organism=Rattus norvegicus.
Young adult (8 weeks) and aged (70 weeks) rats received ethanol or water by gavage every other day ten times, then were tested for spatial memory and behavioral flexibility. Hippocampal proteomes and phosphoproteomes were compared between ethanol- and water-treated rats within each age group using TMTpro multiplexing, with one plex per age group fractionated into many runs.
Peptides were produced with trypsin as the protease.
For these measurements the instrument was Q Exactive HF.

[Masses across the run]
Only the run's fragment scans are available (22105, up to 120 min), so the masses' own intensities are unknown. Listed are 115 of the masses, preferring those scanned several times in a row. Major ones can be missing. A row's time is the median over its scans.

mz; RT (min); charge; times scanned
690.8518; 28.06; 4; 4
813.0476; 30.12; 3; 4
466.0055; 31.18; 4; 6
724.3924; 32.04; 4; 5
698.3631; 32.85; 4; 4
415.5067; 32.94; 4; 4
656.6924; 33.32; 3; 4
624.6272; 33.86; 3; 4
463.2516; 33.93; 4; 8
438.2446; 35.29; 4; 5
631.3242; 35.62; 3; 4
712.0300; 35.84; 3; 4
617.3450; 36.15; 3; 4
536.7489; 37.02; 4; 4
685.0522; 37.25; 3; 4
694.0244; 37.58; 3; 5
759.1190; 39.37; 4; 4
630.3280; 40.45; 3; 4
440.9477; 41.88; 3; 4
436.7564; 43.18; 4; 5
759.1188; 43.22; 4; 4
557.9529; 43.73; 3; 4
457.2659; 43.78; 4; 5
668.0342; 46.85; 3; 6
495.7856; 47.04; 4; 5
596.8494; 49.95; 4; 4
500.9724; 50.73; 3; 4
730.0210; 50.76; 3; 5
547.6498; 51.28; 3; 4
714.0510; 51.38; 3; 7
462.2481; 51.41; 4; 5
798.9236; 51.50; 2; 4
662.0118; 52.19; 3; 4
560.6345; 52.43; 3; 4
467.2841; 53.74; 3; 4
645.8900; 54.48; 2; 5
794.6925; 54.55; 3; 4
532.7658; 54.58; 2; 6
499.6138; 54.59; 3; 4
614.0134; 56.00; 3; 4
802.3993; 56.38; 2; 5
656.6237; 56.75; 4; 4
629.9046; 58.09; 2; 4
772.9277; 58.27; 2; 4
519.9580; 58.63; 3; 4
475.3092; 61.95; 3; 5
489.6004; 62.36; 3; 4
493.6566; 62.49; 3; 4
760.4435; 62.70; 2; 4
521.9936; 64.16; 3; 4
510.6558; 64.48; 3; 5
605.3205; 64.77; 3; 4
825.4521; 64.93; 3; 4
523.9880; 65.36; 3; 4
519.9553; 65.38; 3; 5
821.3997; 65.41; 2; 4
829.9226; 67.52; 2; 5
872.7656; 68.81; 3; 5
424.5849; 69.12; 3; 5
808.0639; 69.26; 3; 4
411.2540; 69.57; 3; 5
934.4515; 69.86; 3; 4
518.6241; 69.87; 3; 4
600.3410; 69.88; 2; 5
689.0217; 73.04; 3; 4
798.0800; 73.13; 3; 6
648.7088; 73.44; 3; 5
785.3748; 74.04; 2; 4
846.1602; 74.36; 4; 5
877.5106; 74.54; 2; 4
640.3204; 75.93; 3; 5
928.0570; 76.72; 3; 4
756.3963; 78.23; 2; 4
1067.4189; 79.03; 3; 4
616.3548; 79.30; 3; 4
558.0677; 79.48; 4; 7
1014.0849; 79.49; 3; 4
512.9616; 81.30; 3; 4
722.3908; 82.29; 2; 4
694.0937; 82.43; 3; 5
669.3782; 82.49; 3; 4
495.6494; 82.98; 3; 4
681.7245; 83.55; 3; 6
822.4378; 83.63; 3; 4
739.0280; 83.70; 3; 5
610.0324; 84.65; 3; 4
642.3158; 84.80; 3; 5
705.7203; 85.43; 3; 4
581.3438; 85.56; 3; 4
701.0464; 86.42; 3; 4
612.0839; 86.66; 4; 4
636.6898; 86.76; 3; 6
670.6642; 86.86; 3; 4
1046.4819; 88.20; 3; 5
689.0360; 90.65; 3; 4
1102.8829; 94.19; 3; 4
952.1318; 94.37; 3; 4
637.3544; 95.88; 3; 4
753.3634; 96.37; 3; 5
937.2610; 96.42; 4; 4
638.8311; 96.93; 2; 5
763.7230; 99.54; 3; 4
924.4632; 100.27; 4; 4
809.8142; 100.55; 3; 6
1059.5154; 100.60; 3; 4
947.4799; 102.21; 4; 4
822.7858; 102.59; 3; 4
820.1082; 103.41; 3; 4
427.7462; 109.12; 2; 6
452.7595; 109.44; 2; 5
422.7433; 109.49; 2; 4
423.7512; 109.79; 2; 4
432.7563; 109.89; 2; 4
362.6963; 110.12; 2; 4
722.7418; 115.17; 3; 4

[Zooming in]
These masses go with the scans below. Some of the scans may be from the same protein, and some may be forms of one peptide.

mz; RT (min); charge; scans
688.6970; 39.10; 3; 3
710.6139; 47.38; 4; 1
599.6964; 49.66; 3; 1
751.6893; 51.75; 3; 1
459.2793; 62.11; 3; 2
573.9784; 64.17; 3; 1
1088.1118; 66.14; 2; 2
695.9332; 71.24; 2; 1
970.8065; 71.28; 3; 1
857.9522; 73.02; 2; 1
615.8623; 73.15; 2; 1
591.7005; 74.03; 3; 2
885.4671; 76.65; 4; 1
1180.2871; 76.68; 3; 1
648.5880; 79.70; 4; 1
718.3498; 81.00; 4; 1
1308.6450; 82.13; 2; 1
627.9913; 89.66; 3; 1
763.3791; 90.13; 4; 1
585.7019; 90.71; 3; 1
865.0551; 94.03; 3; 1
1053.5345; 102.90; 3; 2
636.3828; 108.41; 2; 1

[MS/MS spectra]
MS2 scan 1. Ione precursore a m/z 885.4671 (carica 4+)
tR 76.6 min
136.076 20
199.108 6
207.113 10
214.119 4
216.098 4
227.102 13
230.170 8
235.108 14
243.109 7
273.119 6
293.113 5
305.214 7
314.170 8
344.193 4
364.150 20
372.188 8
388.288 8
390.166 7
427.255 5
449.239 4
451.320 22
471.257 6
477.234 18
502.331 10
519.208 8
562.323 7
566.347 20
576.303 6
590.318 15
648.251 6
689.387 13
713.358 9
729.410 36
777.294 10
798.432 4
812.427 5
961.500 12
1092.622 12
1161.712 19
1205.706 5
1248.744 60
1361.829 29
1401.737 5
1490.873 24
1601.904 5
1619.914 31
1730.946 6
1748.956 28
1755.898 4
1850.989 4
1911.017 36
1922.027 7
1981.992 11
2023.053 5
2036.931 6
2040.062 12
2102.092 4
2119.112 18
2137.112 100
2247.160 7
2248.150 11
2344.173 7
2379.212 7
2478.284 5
Putative IDs:
  YAELLVSQGVVNQPEYEEEISK(tmtpro)YDK(tmtpro) 0.99
Fragment matches: y1 = 451.32, y2 = 566.35, y3 = 729.41, y4 = 1161.71, y5 = 1248.74, y6 = 1361.83, y7 = 1490.87, y8 = 1619.91, y9 = 1748.96, b2 = 235.11, b3 = 364.15, b4 = 477.23, b5 = 590.32, b6 = 689.39, b9 = 961.50, b13 = 1401.74, y8-H2O = 1601.90, y9-H2O = 1730.95, y11-H2O = 2023.05, y13-H2O = 2248.15, a2 = 207.11, a4 = 449.24, a5 = 562.32, internal-PE-CO = 199.11, internal-VN = 214.12, internal-SQ = 216.10, internal-PE = 227.10, internal-NQ = 243.11, internal-SQG = 273.12, internal-EY = 293.11, internal-AEL = 314.17, internal-VSQG = 372.19, internal-PEY = 390.17, internal-AELL = 427.26, internal-PEYE = 519.21, internal-PEYEE = 648.25, internal-PEYEEE = 777.29, internal-SK(tmtpro)YD = 798.43, immonium Y = 136.08, tag ion = 305.21

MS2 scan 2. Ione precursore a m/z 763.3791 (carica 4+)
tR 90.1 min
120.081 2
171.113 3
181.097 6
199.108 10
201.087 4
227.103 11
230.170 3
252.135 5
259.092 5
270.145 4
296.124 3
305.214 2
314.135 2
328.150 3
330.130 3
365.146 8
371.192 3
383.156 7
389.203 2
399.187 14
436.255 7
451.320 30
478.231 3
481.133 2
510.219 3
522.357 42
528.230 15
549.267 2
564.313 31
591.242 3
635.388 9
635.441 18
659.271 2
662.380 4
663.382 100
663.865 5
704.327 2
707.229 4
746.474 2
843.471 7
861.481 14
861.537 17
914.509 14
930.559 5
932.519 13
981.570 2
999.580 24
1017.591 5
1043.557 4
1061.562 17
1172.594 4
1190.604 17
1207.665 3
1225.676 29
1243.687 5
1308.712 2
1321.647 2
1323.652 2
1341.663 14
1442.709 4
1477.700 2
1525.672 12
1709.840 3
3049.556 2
Putative IDs:
  (tmtpro)-MQVPTAEEMSSLTPESS(ph)PELAK(tmtpro) 0.95
Fragment matches: y1 = 451.32, y2 = 522.36, y3 = 635.44, y5 = 861.54, y9 = 1341.66, y10 = 1442.71, b1 = 436.26, b2 = 564.31, b3 = 663.38, b5 = 861.48, b6 = 932.52, b7 = 1061.56, b8 = 1190.60, b9 = 1321.65, b13 = 1709.84, y4-H2O = 746.47, y6-H3PO4 = 930.56, y7-H3PO4 = 1017.59, y9-H3PO4 = 1243.69, y9-H2O = 1323.65, b5-H2O = 843.47, b6-H2O = 914.51, b7-H2O = 1043.56, b8-H2O = 1172.59, b11-H2O = 1477.70, a3 = 635.39, internal-PT-CO = 171.11, internal-PT-H2O = 181.10, internal-PT = 199.11, internal-AE = 201.09, internal-PE = 227.10, internal-PTA-H2O = 252.14, internal-EE = 259.09, internal-PTA = 270.15, internal-PES-H2O = 296.12, internal-PES = 314.14, internal-TPE = 328.15, internal-AEE = 330.13, internal-SSLT = 389.20, internal-PTAE = 399.19, internal-PESS(ph) = 481.13, internal-PTAEE = 528.23, internal-PTAEEM = 659.27, internal-PESS(ph)PE = 707.23, tag ion = 305.21

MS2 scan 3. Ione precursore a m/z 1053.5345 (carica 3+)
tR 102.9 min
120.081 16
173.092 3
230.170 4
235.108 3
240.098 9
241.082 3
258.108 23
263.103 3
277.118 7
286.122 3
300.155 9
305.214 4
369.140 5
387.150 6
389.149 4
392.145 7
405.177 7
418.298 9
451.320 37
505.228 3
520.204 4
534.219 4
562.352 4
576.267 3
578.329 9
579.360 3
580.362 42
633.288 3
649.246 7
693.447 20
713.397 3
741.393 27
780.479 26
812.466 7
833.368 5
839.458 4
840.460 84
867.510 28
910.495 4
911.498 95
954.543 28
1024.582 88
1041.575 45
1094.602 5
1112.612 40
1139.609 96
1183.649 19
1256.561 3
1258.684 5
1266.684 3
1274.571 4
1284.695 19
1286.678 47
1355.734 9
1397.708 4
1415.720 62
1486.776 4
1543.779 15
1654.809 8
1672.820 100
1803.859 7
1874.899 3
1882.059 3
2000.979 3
Putative IDs:
  (tmtpro)-LC(cam)YVALDFEQEMATAASSSSLEK(tmtpro) 0.99
Fragment matches: y1 = 451.32, y2 = 580.36, y3 = 693.45, y4 = 780.48, y5 = 867.51, y6 = 954.54, y7 = 1041.58, y8 = 1112.61, y9 = 1183.65, y10 = 1284.70, y11 = 1355.73, y12 = 1486.78, b1 = 418.30, b2 = 578.33, b3 = 741.39, b4 = 840.46, b5 = 911.50, b6 = 1024.58, b7 = 1139.61, b8 = 1286.68, b9 = 1415.72, b10 = 1543.78, b11 = 1672.82, b12 = 1803.86, b13 = 1874.90, y2-H2O = 562.35, y8-H2O = 1094.60, y10-H2O = 1266.68, b9-H2O = 1397.71, b11-H2O = 1654.81, a3 = 713.40, a4 = 812.47, a8 = 1258.68, internal-AT = 173.09, internal-DF-CO = 235.11, internal-EQ-H2O = 240.10, internal-EQ = 258.11, internal-DF = 263.10, internal-FE = 277.12, internal-ALD = 300.16, internal-EQE-H2O = 369.14, internal-EQE = 387.15, internal-QEM = 389.15, internal-DFE = 392.15, internal-FEQ = 405.18, internal-LDFE = 505.23, internal-DFEQ = 520.20, internal-FEQE = 534.22, immonium F = 120.08, tag ion = 305.21

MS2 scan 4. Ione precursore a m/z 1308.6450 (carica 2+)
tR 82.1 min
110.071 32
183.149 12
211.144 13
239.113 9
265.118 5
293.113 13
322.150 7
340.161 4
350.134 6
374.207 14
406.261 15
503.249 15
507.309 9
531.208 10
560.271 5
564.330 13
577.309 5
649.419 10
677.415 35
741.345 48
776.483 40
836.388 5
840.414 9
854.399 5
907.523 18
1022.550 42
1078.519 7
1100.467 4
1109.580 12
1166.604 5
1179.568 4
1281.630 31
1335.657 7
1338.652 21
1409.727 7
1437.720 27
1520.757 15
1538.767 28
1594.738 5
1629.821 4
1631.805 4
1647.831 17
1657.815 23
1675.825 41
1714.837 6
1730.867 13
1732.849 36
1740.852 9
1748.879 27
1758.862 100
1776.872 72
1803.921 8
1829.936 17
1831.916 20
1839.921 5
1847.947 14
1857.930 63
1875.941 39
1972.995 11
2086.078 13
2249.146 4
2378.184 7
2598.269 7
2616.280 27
Putative IDs:
  (tmtpro)-TTGIVMDSGDGVTHTVPIYEGY 0.99
Fragment matches: y4 = 531.21, y6 = 741.35, y7 = 840.41, y9 = 1078.52, y10 = 1179.57, y12 = 1335.66, y15 = 1594.74, b1 = 406.26, b2 = 507.31, b3 = 564.33, b4 = 677.42, b5 = 776.48, b6 = 907.52, b7 = 1022.55, b8 = 1109.58, b9 = 1166.60, b10 = 1281.63, b11 = 1338.65, b12 = 1437.72, b13 = 1538.77, b14 = 1675.83, b15 = 1776.87, b16 = 1875.94, b17 = 1973.00, b18 = 2086.08, b19 = 2249.15, b20 = 2378.18, y3-H2O = 350.13, b13-H2O = 1520.76, b14-H2O = 1657.82, b15-H2O = 1758.86, b16-H2O = 1857.93, a4 = 649.42, a12 = 1409.73, a14 = 1647.83, a15 = 1748.88, a16 = 1847.95, parent = 2616.28, internal-PI-CO = 183.15, internal-PI = 211.14, internal-TH = 239.11, internal-YE-CO = 265.12, internal-YE = 293.11, internal-THT-H2O = 322.15, internal-THT = 340.16, internal-PIY = 374.21, internal-PIYE = 503.25, internal-PIYEG = 560.27, immonium H = 110.07

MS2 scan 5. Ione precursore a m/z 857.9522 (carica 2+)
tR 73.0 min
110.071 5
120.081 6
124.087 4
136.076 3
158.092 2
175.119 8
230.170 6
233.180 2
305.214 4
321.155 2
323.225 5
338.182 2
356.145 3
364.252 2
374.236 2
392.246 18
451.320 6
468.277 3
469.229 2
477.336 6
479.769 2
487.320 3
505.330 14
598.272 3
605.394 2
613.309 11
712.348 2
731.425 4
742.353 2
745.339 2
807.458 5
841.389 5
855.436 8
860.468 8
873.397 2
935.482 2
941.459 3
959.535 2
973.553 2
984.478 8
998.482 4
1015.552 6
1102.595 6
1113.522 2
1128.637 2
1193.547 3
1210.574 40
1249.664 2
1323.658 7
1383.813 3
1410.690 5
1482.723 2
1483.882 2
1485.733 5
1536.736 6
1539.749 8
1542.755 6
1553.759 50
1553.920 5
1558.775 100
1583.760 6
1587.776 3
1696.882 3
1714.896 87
Putative IDs:
  (tmtpro)-SIPEELEFQYR 0.99
Fragment matches: y1 = 175.12, y2 = 338.18, y4 = 613.31, y5 = 742.35, y6 = 855.44, y7 = 984.48, y8 = 1113.52, y9 = 1210.57, y10 = 1323.66, b1 = 392.25, b2 = 505.33, b4 = 731.43, b5 = 860.47, b6 = 973.55, b7 = 1102.60, b8 = 1249.66, y1-NH3 = 158.09, y2-NH3 = 321.16, y9-NH3 = 1193.55, b2-H2O = 487.32, a1 = 364.25, a2 = 477.34, parent = 1714.90, internal-PEE = 356.15, internal-IPEE = 469.23, internal-PEELE = 598.27, internal-PEELEF = 745.34, immonium F = 120.08, immonium Y = 136.08, tag ion = 305.21

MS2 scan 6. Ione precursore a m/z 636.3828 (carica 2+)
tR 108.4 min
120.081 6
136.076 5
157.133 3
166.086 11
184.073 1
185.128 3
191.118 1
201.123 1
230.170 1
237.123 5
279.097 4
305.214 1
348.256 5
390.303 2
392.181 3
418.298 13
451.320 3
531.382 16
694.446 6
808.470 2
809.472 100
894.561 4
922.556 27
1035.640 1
Putative IDs:
  (tmtpro)-ILYDILAF 0.99
Fragment matches: y1 = 166.09, y2 = 237.12, b1 = 418.30, b2 = 531.38, b3 = 694.45, b4 = 809.47, b5 = 922.56, b6 = 1035.64, a1 = 390.30, a5 = 894.56, internal-LA-CO = 157.13, internal-LA = 185.13, internal-YD = 279.10, internal-LYD = 392.18, immonium F = 120.08, immonium Y = 136.08, tag ion = 305.21

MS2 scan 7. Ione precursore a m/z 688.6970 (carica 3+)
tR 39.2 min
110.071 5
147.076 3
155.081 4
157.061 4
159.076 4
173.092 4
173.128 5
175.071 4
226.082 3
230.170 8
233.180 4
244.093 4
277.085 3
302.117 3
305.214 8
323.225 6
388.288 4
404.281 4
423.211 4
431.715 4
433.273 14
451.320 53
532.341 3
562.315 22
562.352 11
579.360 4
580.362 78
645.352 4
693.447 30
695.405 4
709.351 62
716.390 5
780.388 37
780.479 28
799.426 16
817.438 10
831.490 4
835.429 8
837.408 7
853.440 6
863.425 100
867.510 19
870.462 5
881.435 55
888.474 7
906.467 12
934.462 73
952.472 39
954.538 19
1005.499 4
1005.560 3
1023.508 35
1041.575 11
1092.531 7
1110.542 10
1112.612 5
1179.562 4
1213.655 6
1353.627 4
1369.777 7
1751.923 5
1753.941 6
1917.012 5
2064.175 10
Compared with scan 3, this peptide measures about 1094.51 Da lighter. Shared peaks include scan 3's y1, y2, y3, y4, y5, y6, y7 and y8. Moved by the same mass: scan 3's b12 to 709.35 (b3 here), b13 to 780.39 (b4 here).
Putative IDs:
  (tmtpro)-QEM(ox)ATAASSSSLEK(tmtpro) 0.99
Fragment matches: y1 = 451.32, y2 = 580.36, y3 = 693.45, y4 = 780.48, y5 = 867.51, y6 = 954.54, y7 = 1041.58, y8 = 1112.61, b1 = 433.27, b2 = 562.32, b3 = 709.35, b4 = 780.39, b5 = 881.44, b6 = 952.47, b7 = 1023.51, b8 = 1110.54, y2-H2O = 562.35, b3-CH4SO = 645.35, b4-CH4SO = 716.39, b5-CH4SO = 817.44, b5-H2O = 863.43, b6-CH4SO = 888.47, b6-H2O = 934.46, b7-H2O = 1005.50, b8-H2O = 1092.53, b9-H2O = 1179.56, b11-H2O = 1353.63, a5 = 853.44, internal-SS-CO = 147.08, internal-AT-H2O = 155.08, internal-SS-H2O = 157.06, internal-AS = 159.08, internal-AT = 173.09, internal-SS = 175.07, internal-EM(ox) = 277.09, tag ion = 305.21

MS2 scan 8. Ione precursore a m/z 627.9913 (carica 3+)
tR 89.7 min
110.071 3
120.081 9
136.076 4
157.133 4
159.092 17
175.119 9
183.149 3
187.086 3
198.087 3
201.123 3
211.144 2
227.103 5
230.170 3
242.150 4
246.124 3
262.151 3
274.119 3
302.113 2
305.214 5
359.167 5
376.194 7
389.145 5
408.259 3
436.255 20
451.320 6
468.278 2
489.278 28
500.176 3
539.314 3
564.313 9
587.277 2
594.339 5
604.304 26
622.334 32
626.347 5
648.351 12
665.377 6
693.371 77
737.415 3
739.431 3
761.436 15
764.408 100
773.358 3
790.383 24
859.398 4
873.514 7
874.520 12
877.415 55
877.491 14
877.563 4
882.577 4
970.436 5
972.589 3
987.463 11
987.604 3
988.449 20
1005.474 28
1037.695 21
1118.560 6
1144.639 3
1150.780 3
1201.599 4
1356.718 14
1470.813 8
Putative IDs:
  (tmtpro)-MWAAIQSWDINSR 0.99
Fragment matches: y1 = 175.12, y2 = 262.15, y3 = 376.19, y4 = 489.28, y5 = 604.30, y6 = 790.38, y7 = 877.42, y8 = 1005.47, y9 = 1118.56, b1 = 436.26, b2 = 622.33, b3 = 693.37, b4 = 764.41, b5 = 877.49, y3-NH3 = 359.17, y5-NH3 = 587.28, y6-NH3 = 773.36, y7-H2O = 859.40, y8-H2O = 987.46, y8-NH3 = 988.45, a1 = 408.26, a2 = 594.34, a3 = 665.38, internal-IQ = 242.15, internal-SW-CO = 246.12, internal-SW = 274.12, internal-WD = 302.11, internal-SWD = 389.15, immonium W = 159.09, tag ion = 305.21

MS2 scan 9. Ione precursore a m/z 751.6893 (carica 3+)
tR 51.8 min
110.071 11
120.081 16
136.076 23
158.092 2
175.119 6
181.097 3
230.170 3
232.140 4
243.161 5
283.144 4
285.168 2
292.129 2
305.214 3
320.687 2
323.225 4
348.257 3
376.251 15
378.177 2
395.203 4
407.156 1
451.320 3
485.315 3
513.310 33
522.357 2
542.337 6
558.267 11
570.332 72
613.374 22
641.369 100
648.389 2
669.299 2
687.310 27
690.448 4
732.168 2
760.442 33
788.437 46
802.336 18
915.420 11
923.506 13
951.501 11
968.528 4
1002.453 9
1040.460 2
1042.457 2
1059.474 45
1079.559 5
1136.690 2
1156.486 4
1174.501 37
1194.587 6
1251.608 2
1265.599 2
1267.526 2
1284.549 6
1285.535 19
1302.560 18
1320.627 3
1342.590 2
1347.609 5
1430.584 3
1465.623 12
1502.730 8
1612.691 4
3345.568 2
Putative IDs:
  (tmtpro)-AHGAFYQDGSLDEYYGR 0.99
Fragment matches: y1 = 175.12, y2 = 232.14, y3 = 395.20, y4 = 558.27, y5 = 687.31, y6 = 802.34, y7 = 915.42, y8 = 1002.45, y9 = 1059.47, y10 = 1174.50, y11 = 1302.56, y12 = 1465.62, y13 = 1612.69, b1 = 376.25, b2 = 513.31, b3 = 570.33, b4 = 641.37, b5 = 788.44, b6 = 951.50, b7 = 1079.56, b8 = 1194.59, b9 = 1251.61, y1-NH3 = 158.09, y3-NH3 = 378.18, y5-H2O = 669.30, y9-NH3 = 1042.46, y10-H2O = 1156.49, y11-H2O = 1284.55, y11-NH3 = 1285.54, b10-H2O = 1320.63, a1 = 348.26, a2 = 485.32, a3 = 542.34, a4 = 613.37, a5 = 760.44, a6 = 923.51, internal-YQ = 292.13, internal-YQD = 407.16, immonium H = 110.07, immonium F = 120.08, immonium Y = 136.08, tag ion = 305.21

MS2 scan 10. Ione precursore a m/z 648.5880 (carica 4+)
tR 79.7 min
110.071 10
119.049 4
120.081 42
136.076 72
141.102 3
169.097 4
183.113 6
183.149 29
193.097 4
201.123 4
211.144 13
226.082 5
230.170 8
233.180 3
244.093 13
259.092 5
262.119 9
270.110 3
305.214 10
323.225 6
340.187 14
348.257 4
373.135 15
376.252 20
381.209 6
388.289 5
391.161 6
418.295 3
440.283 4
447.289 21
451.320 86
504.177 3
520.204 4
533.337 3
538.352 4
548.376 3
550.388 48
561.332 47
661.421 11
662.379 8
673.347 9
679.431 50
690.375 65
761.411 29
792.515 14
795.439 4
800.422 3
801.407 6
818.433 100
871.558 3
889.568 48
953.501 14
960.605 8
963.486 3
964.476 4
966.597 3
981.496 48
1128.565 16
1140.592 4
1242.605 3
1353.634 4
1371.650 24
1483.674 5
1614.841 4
Putative IDs:
  (tmtpro)-AANEAGYFNEEMAPIEVK(tmtpro) 0.99
Fragment matches: y1 = 451.32, y2 = 550.39, y3 = 679.43, y4 = 792.52, y5 = 889.57, y6 = 960.61, b1 = 376.25, b2 = 447.29, b3 = 561.33, b4 = 690.38, b5 = 761.41, b6 = 818.43, b7 = 981.50, b8 = 1128.57, b9 = 1242.61, b10 = 1371.65, y3-H2O = 661.42, y5-H2O = 871.56, b4-NH3 = 673.35, b6-H2O = 800.42, b6-NH3 = 801.41, b7-H2O = 963.49, b7-NH3 = 964.48, b10-H2O = 1353.63, b11-NH3 = 1483.67, a1 = 348.26, a3 = 533.34, a4 = 662.38, a7 = 953.50, internal-AP-CO = 141.10, internal-AP = 169.10, internal-PI-CO = 183.15, internal-PI = 211.14, internal-NE-H2O = 226.08, internal-NE = 244.09, internal-EE = 259.09, internal-FN = 262.12, internal-PIE = 340.19, internal-NEE = 373.14, internal-FNE = 391.16, internal-NEEM = 504.18, internal-FNEE = 520.20, immonium F = 120.08, immonium Y = 136.08, tag ion = 305.21

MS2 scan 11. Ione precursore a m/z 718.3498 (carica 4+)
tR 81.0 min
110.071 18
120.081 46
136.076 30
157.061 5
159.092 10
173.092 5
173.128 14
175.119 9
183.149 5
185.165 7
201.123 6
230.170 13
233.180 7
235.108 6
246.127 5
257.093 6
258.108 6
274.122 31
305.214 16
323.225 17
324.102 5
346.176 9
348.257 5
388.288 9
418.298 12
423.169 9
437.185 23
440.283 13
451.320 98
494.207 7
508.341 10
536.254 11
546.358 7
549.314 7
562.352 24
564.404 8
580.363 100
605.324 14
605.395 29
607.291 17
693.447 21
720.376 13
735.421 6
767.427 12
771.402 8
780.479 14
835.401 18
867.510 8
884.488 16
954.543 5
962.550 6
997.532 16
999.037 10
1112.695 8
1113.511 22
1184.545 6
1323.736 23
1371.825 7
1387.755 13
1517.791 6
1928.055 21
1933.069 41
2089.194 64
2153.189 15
Against scan 3, this peptide measures about 288.21 Da lighter. Shared peaks include scan 3's y1, y2, y3, y4, y5 and y6.
Putative IDs:
  LC(cam)YVALDFEQEM(ox)ATAASSSSLEK(tmtpro) 0.99
Fragment matches: y1 = 451.32, y2 = 580.36, y3 = 693.45, y4 = 780.48, y5 = 867.51, y6 = 954.54, b2 = 274.12, b3 = 437.19, b4 = 536.25, b5 = 607.29, b6 = 720.38, b7 = 835.40, y2-H2O = 562.35, a2 = 246.13, internal-AT = 173.09, internal-SL-CO = 173.13, internal-SL = 201.12, internal-EQ = 258.11, internal-C(cam)Y = 324.10, internal-C(cam)YV = 423.17, internal-C(cam)YVA = 494.21, immonium F = 120.08, immonium Y = 136.08, tag ion = 305.21

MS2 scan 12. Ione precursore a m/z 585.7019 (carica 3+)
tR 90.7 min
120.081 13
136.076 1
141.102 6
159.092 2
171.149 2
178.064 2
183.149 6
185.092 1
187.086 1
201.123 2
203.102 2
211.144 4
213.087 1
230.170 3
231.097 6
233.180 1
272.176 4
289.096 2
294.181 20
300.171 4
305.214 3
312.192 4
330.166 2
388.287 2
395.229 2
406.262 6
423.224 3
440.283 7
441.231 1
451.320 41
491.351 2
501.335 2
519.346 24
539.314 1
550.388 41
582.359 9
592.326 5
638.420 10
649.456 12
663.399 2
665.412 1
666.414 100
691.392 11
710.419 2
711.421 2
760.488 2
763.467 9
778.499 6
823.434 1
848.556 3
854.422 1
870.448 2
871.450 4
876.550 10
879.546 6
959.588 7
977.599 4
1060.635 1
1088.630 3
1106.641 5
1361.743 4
Putative IDs:
  (tmtpro)-TLFPLTEVVK(tmtpro) 0.99
Fragment matches: y1 = 451.32, y2 = 550.39, y3 = 649.46, y4 = 778.50, y5 = 879.55, b1 = 406.26, b2 = 519.35, b3 = 666.41, b4 = 763.47, b5 = 876.55, b6 = 977.60, b7 = 1106.64, y4-H2O = 760.49, b2-H2O = 501.34, b6-H2O = 959.59, b7-H2O = 1088.63, a2 = 491.35, a3 = 638.42, a5 = 848.56, internal-PL-CO = 183.15, internal-TE-CO = 203.10, internal-PL = 211.14, internal-TE-H2O = 213.09, internal-TE = 231.10, internal-PLT-H2O = 294.18, internal-PLT = 312.19, internal-TEV = 330.17, internal-PLTE = 441.23, immonium F = 120.08, tag ion = 305.21

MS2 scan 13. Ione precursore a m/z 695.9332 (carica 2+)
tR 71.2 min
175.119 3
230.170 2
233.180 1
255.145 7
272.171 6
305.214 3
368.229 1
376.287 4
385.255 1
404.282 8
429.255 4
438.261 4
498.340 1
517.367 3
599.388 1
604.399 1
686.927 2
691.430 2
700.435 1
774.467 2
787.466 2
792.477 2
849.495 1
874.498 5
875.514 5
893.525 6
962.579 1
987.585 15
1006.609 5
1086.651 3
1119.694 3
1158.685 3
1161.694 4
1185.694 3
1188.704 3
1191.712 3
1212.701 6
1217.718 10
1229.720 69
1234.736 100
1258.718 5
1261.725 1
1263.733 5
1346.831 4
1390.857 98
Putative IDs:
  (tmtpro)-VLSSTTLLPR 0.99
Fragment matches: y1 = 175.12, y2 = 272.17, y3 = 385.26, y4 = 498.34, y5 = 599.39, y6 = 700.44, y7 = 787.47, y8 = 874.50, y9 = 987.59, b1 = 404.28, b2 = 517.37, b3 = 604.40, b4 = 691.43, b5 = 792.48, b6 = 893.53, b7 = 1006.61, b8 = 1119.69, y2-NH3 = 255.15, y3-NH3 = 368.23, b5-H2O = 774.47, b6-H2O = 875.51, a1 = 376.29, parent-H2O++ = 686.93, parent = 1390.86, tag ion = 305.21

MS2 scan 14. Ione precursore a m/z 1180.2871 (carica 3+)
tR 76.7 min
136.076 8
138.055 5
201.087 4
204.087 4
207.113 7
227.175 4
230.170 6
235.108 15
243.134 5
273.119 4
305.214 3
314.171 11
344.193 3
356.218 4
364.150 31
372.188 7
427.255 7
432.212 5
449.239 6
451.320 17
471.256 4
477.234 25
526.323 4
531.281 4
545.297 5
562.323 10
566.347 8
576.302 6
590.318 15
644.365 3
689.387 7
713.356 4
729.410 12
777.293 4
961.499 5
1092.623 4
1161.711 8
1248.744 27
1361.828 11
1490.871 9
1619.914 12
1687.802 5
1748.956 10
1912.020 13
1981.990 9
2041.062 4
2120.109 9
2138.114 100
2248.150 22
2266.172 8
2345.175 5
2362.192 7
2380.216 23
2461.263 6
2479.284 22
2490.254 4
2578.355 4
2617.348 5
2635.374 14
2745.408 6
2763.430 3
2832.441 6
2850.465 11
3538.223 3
Same neutral mass as scan 1, at another charge and at about the same time. Recurring here: that scan's y2, y3, y4, y5, y6, y7, y8 and y9.
Putative IDs:
  YAELLVSQGVVNQPEYEEEISK(tmtpro)YDK(tmtpro) 0.99
Fragment matches: y1 = 451.32, y2 = 566.35, y3 = 729.41, y4 = 1161.71, y5 = 1248.74, y6 = 1361.83, y7 = 1490.87, y8 = 1619.91, y9 = 1748.96, y10 = 1912.02, y11 = 2041.06, y12 = 2138.11, y13 = 2266.17, y14 = 2380.22, y15 = 2479.28, y16 = 2578.36, y17 = 2635.37, y18 = 2763.43, y19 = 2850.47, b2 = 235.11, b3 = 364.15, b4 = 477.23, b5 = 590.32, b6 = 689.39, b9 = 961.50, y12-H2O = 2120.11, y13-H2O = 2248.15, y14-H2O = 2362.19, y15-H2O = 2461.26, y17-H2O = 2617.35, y18-H2O = 2745.41, y19-H2O = 2832.44, a2 = 207.11, a4 = 449.24, a5 = 562.32, internal-AE = 201.09, internal-LL = 227.18, internal-EL = 243.13, internal-SQG = 273.12, internal-AEL = 314.17, internal-ELL = 356.22, internal-VSQG = 372.19, internal-AELL = 427.26, internal-PEYEEE = 777.29, immonium Y = 136.08, tag ion = 305.21

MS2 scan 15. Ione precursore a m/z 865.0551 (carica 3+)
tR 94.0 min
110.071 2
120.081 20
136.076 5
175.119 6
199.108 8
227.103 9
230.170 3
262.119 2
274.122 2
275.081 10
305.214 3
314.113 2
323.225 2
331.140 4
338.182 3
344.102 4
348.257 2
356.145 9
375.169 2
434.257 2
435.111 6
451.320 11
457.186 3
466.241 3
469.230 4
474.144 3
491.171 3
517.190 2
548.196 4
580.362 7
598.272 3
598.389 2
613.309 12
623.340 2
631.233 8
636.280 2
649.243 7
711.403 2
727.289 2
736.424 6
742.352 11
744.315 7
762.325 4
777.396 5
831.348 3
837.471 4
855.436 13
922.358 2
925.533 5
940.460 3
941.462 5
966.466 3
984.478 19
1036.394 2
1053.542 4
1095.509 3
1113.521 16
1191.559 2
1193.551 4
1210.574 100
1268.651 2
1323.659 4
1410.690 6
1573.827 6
Compared with scan 5, the neutral mass is about 878.25 Da heavier. Recurring here: scan 5's y2, y4, y5, y6, y7, y8, y9 and y10.
Putative IDs:
  NC(cam)C(cam)LTLC(cam)NFSIPEELEFQYR 0.99
Fragment matches: y1 = 175.12, y2 = 338.18, y3 = 466.24, y4 = 613.31, y5 = 742.35, y6 = 855.44, y7 = 984.48, y8 = 1113.52, y9 = 1210.57, y10 = 1323.66, y11 = 1410.69, b2 = 275.08, b3 = 435.11, b4 = 548.20, b5 = 649.24, b6 = 762.33, b7 = 922.36, b8 = 1036.39, y7-H2O = 966.47, y8-H2O = 1095.51, y9-NH3 = 1193.55, b5-H2O = 631.23, b6-H2O = 744.32, internal-PE-CO = 199.11, internal-PE = 227.10, internal-NF = 262.12, internal-C(cam)L = 274.12, internal-PEE = 356.15, internal-C(cam)LT = 375.17, internal-IPEE = 469.23, internal-PEELE = 598.27, immonium F = 120.08, immonium Y = 136.08

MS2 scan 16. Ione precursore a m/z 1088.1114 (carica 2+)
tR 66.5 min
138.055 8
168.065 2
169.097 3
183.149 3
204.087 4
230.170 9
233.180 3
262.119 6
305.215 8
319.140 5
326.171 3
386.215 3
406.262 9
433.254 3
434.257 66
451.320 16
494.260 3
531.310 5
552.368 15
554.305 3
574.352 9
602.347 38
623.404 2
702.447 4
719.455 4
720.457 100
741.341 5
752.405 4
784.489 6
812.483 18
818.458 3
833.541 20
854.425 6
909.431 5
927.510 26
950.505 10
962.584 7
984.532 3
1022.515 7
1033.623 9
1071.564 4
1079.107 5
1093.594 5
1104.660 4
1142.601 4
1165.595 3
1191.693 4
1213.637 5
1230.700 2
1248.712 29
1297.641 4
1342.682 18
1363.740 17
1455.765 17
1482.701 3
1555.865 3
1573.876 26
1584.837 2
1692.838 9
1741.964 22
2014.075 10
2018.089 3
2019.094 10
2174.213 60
Putative IDs:
  (tmtpro)-EPAPLN(deam)GSAAELPATK(tmtpro) 0.99
Fragment matches: y1 = 451.32, y2 = 552.37, y3 = 623.40, y4 = 720.46, y5 = 833.54, y6 = 962.58, y7 = 1033.62, y8 = 1104.66, y9 = 1191.69, y10 = 1248.71, y11 = 1363.74, y13 = 1573.88, y15 = 1741.96, b1 = 434.26, b2 = 531.31, b3 = 602.35, b5 = 812.48, b6 = 927.51, b7 = 984.53, b8 = 1071.56, b9 = 1142.60, b10 = 1213.64, b11 = 1342.68, b12 = 1455.77, y4-H2O = 702.45, y10-H2O = 1230.70, y13-H2O = 1555.87, a1 = 406.26, a3 = 574.35, a5 = 784.49, parent-H2O++ = 1079.11, internal-PA = 169.10, internal-PLN(deam) = 326.17, internal-PAPLN(deam) = 494.26, tag ion = 305.22

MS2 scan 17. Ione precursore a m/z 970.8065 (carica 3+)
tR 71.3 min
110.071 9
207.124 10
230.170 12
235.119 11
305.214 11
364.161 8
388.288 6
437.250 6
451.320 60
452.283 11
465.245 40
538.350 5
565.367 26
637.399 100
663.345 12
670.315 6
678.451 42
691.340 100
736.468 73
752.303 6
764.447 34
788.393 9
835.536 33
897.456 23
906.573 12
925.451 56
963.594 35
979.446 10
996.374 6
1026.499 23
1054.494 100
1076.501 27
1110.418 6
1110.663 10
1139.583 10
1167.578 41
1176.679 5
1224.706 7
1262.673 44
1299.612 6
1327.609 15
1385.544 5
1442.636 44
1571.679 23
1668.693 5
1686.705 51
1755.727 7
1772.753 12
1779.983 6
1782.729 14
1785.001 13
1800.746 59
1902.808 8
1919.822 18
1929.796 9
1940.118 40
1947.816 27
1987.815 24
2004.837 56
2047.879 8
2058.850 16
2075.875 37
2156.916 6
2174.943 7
Putative IDs:
  (tmtpro)-C(cam)PEPHEIC(cam)DEDNFGAVVWK(tmtpro) 0.99
Fragment matches: y1 = 451.32, y2 = 637.40, y3 = 736.47, y4 = 835.54, y5 = 906.57, y6 = 963.59, y7 = 1110.66, y8 = 1224.71, b1 = 465.25, b3 = 691.34, b4 = 788.39, b5 = 925.45, b6 = 1054.49, b7 = 1167.58, b8 = 1327.61, b9 = 1442.64, b10 = 1571.68, b11 = 1686.71, b12 = 1800.75, b13 = 1947.82, b14 = 2004.84, b15 = 2075.88, b16 = 2174.94, b11-H2O = 1668.69, b12-H2O = 1782.73, b13-H2O = 1929.80, b14-NH3 = 1987.82, b15-NH3 = 2058.85, b16-H2O = 2156.92, a1 = 437.25, a3 = 663.35, a5 = 897.46, a6 = 1026.50, a7 = 1139.58, a8 = 1299.61, a12 = 1772.75, a13 = 1919.82, a15 = 2047.88, internal-PH-CO = 207.12, internal-PH = 235.12, internal-EPH = 364.16, internal-PHEIC(cam)D = 752.30, immonium H = 110.07, tag ion = 305.21

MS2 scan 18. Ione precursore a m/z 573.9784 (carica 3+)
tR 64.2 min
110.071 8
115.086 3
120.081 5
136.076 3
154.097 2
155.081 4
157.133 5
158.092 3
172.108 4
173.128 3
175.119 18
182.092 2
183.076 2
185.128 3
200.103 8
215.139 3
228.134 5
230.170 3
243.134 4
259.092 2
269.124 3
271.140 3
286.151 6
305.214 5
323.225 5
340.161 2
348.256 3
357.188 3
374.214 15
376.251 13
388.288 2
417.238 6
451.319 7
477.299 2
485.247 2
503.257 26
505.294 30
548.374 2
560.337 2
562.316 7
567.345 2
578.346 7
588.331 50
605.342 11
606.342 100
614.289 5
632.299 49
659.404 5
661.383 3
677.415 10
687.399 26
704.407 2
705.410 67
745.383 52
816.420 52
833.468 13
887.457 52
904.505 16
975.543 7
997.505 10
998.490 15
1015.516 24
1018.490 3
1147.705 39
Putative IDs:
  (tmtpro)-AETVQAALEEAQR 0.99
Fragment matches: y1 = 175.12, y3 = 374.21, y4 = 503.26, y5 = 632.30, y6 = 745.38, y7 = 816.42, y8 = 887.46, y9 = 1015.52, b1 = 376.25, b2 = 505.29, b3 = 606.34, b4 = 705.41, b5 = 833.47, b6 = 904.51, b7 = 975.54, y1-NH3 = 158.09, y2-NH3 = 286.15, y3-NH3 = 357.19, y4-H2O = 485.25, y5-H2O = 614.29, y9-H2O = 997.51, y9-NH3 = 998.49, b3-H2O = 588.33, b4-H2O = 687.40, a1 = 348.26, a2 = 477.30, a3 = 578.35, a4 = 677.42, internal-AL-CO = 157.13, internal-QA-CO = 172.11, internal-AL = 185.13, internal-QA = 200.10, internal-LE-CO = 215.14, internal-VQ = 228.13, internal-LE = 243.13, internal-EE = 259.09, internal-QAA = 271.14, tag ion = 305.21

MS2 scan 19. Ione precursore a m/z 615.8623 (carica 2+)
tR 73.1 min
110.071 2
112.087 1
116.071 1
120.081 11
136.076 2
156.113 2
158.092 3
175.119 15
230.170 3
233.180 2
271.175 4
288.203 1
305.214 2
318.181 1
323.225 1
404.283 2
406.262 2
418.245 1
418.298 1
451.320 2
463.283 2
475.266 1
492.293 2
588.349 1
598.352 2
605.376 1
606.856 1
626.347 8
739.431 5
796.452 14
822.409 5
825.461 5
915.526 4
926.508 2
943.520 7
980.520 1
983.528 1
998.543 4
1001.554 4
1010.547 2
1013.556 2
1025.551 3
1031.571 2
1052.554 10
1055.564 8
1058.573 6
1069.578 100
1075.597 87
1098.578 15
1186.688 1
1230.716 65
Putative IDs:
  (tmtpro)-TGYLGFLR 0.99
Fragment matches: y1 = 175.12, y2 = 288.20, y4 = 492.29, y5 = 605.38, y7 = 825.46, b1 = 406.26, b2 = 463.28, b3 = 626.35, b4 = 739.43, b5 = 796.45, b6 = 943.52, y1-NH3 = 158.09, y2-NH3 = 271.18, y3-NH3 = 418.25, y4-NH3 = 475.27, y5-NH3 = 588.35, a3 = 598.35, a6 = 915.53, parent-H2O++ = 606.86, parent = 1230.72, internal-LGF = 318.18, immonium R-NH3 = 112.09, immonium F = 120.08, immonium Y = 136.08, tag ion = 305.21

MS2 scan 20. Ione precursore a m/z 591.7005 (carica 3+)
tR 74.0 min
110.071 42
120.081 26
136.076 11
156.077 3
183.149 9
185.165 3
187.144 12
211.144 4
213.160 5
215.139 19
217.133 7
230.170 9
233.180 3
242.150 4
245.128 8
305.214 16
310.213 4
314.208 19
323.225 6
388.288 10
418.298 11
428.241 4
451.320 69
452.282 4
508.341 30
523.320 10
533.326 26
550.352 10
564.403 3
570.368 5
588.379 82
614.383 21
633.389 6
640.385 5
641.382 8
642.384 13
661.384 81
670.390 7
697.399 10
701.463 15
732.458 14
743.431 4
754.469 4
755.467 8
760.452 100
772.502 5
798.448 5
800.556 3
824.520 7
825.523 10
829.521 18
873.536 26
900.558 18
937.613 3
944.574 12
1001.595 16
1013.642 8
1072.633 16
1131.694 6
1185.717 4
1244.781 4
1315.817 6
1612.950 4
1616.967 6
Putative IDs:
  (tmtpro)-LDQVIAGAIHK(tmtpro) 0.99
Fragment matches: y1 = 451.32, y2 = 588.38, y3 = 701.46, y4 = 772.50, y5 = 829.52, y6 = 900.56, y7 = 1013.64, b1 = 418.30, b2 = 533.33, b3 = 661.38, b4 = 760.45, b5 = 873.54, b6 = 944.57, b7 = 1001.60, b8 = 1072.63, b9 = 1185.72, y2-H2O = 570.37, y4-NH3 = 755.47, b4-NH3 = 743.43, a3 = 633.39, a4 = 732.46, internal-VI-CO = 185.17, internal-VI = 213.16, internal-IAG = 242.15, immonium H = 110.07, tag ion = 305.21

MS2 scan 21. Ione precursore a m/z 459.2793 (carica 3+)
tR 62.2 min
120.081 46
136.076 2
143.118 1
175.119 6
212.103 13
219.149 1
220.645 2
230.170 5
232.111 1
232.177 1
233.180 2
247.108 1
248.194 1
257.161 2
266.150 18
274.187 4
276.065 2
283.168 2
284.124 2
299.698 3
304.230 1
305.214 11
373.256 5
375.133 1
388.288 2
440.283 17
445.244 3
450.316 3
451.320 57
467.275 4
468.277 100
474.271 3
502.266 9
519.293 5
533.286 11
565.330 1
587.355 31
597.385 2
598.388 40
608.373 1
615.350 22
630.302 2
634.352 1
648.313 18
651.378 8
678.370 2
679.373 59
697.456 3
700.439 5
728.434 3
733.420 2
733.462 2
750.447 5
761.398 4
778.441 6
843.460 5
Putative IDs:
  (tmtpro)-M(ox)LGGVFK(tmtpro) 0.95
Fragment matches: y1 = 451.32, y2 = 598.39, y2++ = 299.70, y3 = 697.46, b2 = 565.33, b4 = 679.37, b5 = 778.44, a4 = 651.38, a5 = 750.45, immonium F = 120.08, tag ion = 305.21

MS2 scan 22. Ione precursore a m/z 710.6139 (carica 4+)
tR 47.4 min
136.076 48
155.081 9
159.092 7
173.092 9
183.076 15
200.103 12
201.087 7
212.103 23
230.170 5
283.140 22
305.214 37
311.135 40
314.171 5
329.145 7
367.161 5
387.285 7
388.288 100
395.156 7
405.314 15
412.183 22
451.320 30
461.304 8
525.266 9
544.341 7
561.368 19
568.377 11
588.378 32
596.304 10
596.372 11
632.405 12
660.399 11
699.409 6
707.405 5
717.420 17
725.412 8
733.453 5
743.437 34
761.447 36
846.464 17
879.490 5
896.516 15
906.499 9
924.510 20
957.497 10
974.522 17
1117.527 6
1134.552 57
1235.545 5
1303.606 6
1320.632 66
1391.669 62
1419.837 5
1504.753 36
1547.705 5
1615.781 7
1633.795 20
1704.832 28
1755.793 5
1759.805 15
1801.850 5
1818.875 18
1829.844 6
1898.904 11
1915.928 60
Putative IDs:
  EAQK(tmtpro)YPNAELAWC(cam)QEEHK(tmtpro) 0.99
Fragment matches: y1 = 451.32, y2 = 588.38, y3 = 717.42, y4 = 846.46, y5 = 974.52, y6 = 1134.55, y7 = 1320.63, y8 = 1391.67, y9 = 1504.75, y10 = 1633.80, y11 = 1704.83, y12 = 1818.88, y13 = 1915.93, b2 = 201.09, b3 = 329.15, b4 = 761.45, b5 = 924.51, y3-H2O = 699.41, y5-NH3 = 957.50, y6-NH3 = 1117.53, y7-NH3 = 1303.61, y10-H2O = 1615.78, y12-NH3 = 1801.85, y13-NH3 = 1898.90, b2-H2O = 183.08, b3-H2O = 311.14, b4-H2O = 743.44, b5-H2O = 906.50, a2 = 173.09, a4 = 733.45, a5 = 896.52, internal-AQ = 200.10, internal-PN = 212.10, internal-PNA = 283.14, internal-AEL = 314.17, internal-PNAE = 412.18, internal-PNAEL = 525.27, internal-QK(tmtpro) = 561.37, internal-K(tmtpro)Y-CO = 568.38, internal-PNAELA = 596.30, internal-K(tmtpro)Y = 596.37, internal-AQK(tmtpro) = 632.41, immonium Y = 136.08, immonium W = 159.09, tag ion = 305.21

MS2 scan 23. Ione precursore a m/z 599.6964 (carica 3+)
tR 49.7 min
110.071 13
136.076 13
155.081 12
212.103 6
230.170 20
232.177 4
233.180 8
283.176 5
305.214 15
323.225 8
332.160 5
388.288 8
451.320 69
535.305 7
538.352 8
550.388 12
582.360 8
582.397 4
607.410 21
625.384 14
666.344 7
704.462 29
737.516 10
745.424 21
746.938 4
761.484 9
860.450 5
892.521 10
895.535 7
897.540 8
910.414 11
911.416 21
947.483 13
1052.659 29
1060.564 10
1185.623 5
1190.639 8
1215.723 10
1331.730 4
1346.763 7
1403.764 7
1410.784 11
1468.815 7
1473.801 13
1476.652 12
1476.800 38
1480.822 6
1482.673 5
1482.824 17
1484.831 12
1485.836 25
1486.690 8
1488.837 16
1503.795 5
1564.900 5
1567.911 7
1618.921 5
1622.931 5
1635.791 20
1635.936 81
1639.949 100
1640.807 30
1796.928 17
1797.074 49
Putative IDs:
  (tmtpro)-K(tmtpro)ISDYMK(tmtpro) 0.99
Fragment matches: y1 = 451.32, y2 = 582.36, y3 = 745.42, y4 = 860.45, y5 = 947.48, y6 = 1060.56, b1 = 737.52, b4 = 1052.66, b5 = 1215.72, b6 = 1346.76, parent = 1797.07, immonium Y = 136.08, tag ion = 305.21

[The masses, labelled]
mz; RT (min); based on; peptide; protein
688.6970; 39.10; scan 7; (tmtpro)-QEM(ox)ATAASSSSLEK(tmtpro); Actg1 (or a close relative)
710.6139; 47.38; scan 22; EAQK(tmtpro)YPNAELAWC(cam)QEEHK(tmtpro); Ogdh
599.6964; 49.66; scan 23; (tmtpro)-K(tmtpro)ISDYMK(tmtpro); Gstm7 (or a close relative)
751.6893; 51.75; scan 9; (tmtpro)-AHGAFYQDGSLDEYYGR; Ildr2
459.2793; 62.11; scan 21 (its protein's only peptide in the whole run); (tmtpro)-M(ox)LGGVFK(tmtpro); Ythdc1 (rests on one peptide)
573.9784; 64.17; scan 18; (tmtpro)-AETVQAALEEAQR; Lamb2
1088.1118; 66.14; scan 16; (tmtpro)-EPAPLN(deam)GSAAELPATK(tmtpro); Palm
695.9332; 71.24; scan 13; (tmtpro)-VLSSTTLLPR; Palm
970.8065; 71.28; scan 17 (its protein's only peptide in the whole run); (tmtpro)-C(cam)PEPHEIC(cam)DEDNFGAVVWK(tmtpro); Adgrb1 (rests on one peptide)
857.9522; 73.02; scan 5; (tmtpro)-SIPEELEFQYR; Zer1
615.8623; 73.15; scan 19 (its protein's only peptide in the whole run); (tmtpro)-TGYLGFLR; Dip2c (rests on one peptide)
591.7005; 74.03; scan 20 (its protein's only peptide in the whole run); (tmtpro)-LDQVIAGAIHK(tmtpro); Moap1 (rests on one peptide)
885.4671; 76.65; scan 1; YAELLVSQGVVNQPEYEEEISK(tmtpro)YDK(tmtpro); Ogdh
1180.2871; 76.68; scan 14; YAELLVSQGVVNQPEYEEEISK(tmtpro)YDK(tmtpro); Ogdh
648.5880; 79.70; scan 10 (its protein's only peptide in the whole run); (tmtpro)-AANEAGYFNEEMAPIEVK(tmtpro); Acaa2 (rests on one peptide)
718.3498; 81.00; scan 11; LC(cam)YVALDFEQEM(ox)ATAASSSSLEK(tmtpro); Actg1 (or a close relative)
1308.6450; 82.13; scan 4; (tmtpro)-TTGIVMDSGDGVTHTVPIYEGY; Actg1 (or a close relative)
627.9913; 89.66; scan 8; (tmtpro)-MWAAIQSWDINSR; Zer1
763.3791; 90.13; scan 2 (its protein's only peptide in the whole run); (tmtpro)-MQVPTAEEMSSLTPESS(ph)PELAK(tmtpro); Brsk1 (rests on one peptide)
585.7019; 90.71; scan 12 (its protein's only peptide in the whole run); (tmtpro)-TLFPLTEVVK(tmtpro); Xrcc5 (rests on one peptide)
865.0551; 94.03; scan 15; NC(cam)C(cam)LTLC(cam)NFSIPEELEFQYR; Zer1
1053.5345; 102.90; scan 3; (tmtpro)-LC(cam)YVALDFEQEMATAASSSSLEK(tmtpro); Actg1 (or a close relative)
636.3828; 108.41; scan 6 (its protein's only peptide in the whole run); (tmtpro)-ILYDILAF; Dnajc10 (rests on one peptide)

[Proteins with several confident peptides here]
- Scans 1, 14 and 22: 2 peptides of 2-oxoglutarate dehydrogenase complex component E1 (Ogdh, Q5XI78). These scans cover residues 540-564 and 944-961 of its 1023 residues.
- Scans 3, 4, 7 and 11: 3 peptides of Actin, cytoplasmic 2 (Actg1, P63259). These scans cover residues 148-169 and 216-238 of its 375 residues. Each could also come from a close relative.
- Scans 5, 8 and 15: 3 peptides of Zyg-11 related, cell cycle regulator (Zer1, A0ABK0LLN4). These scans cover residues 564-583 and 770-782 of its 873 residues.
- Scans 13 and 16: 2 peptides of Paralemmin-1 (Palm, Q920Q0). These scans cover residues 186-195 and 338-353 of its 383 residues.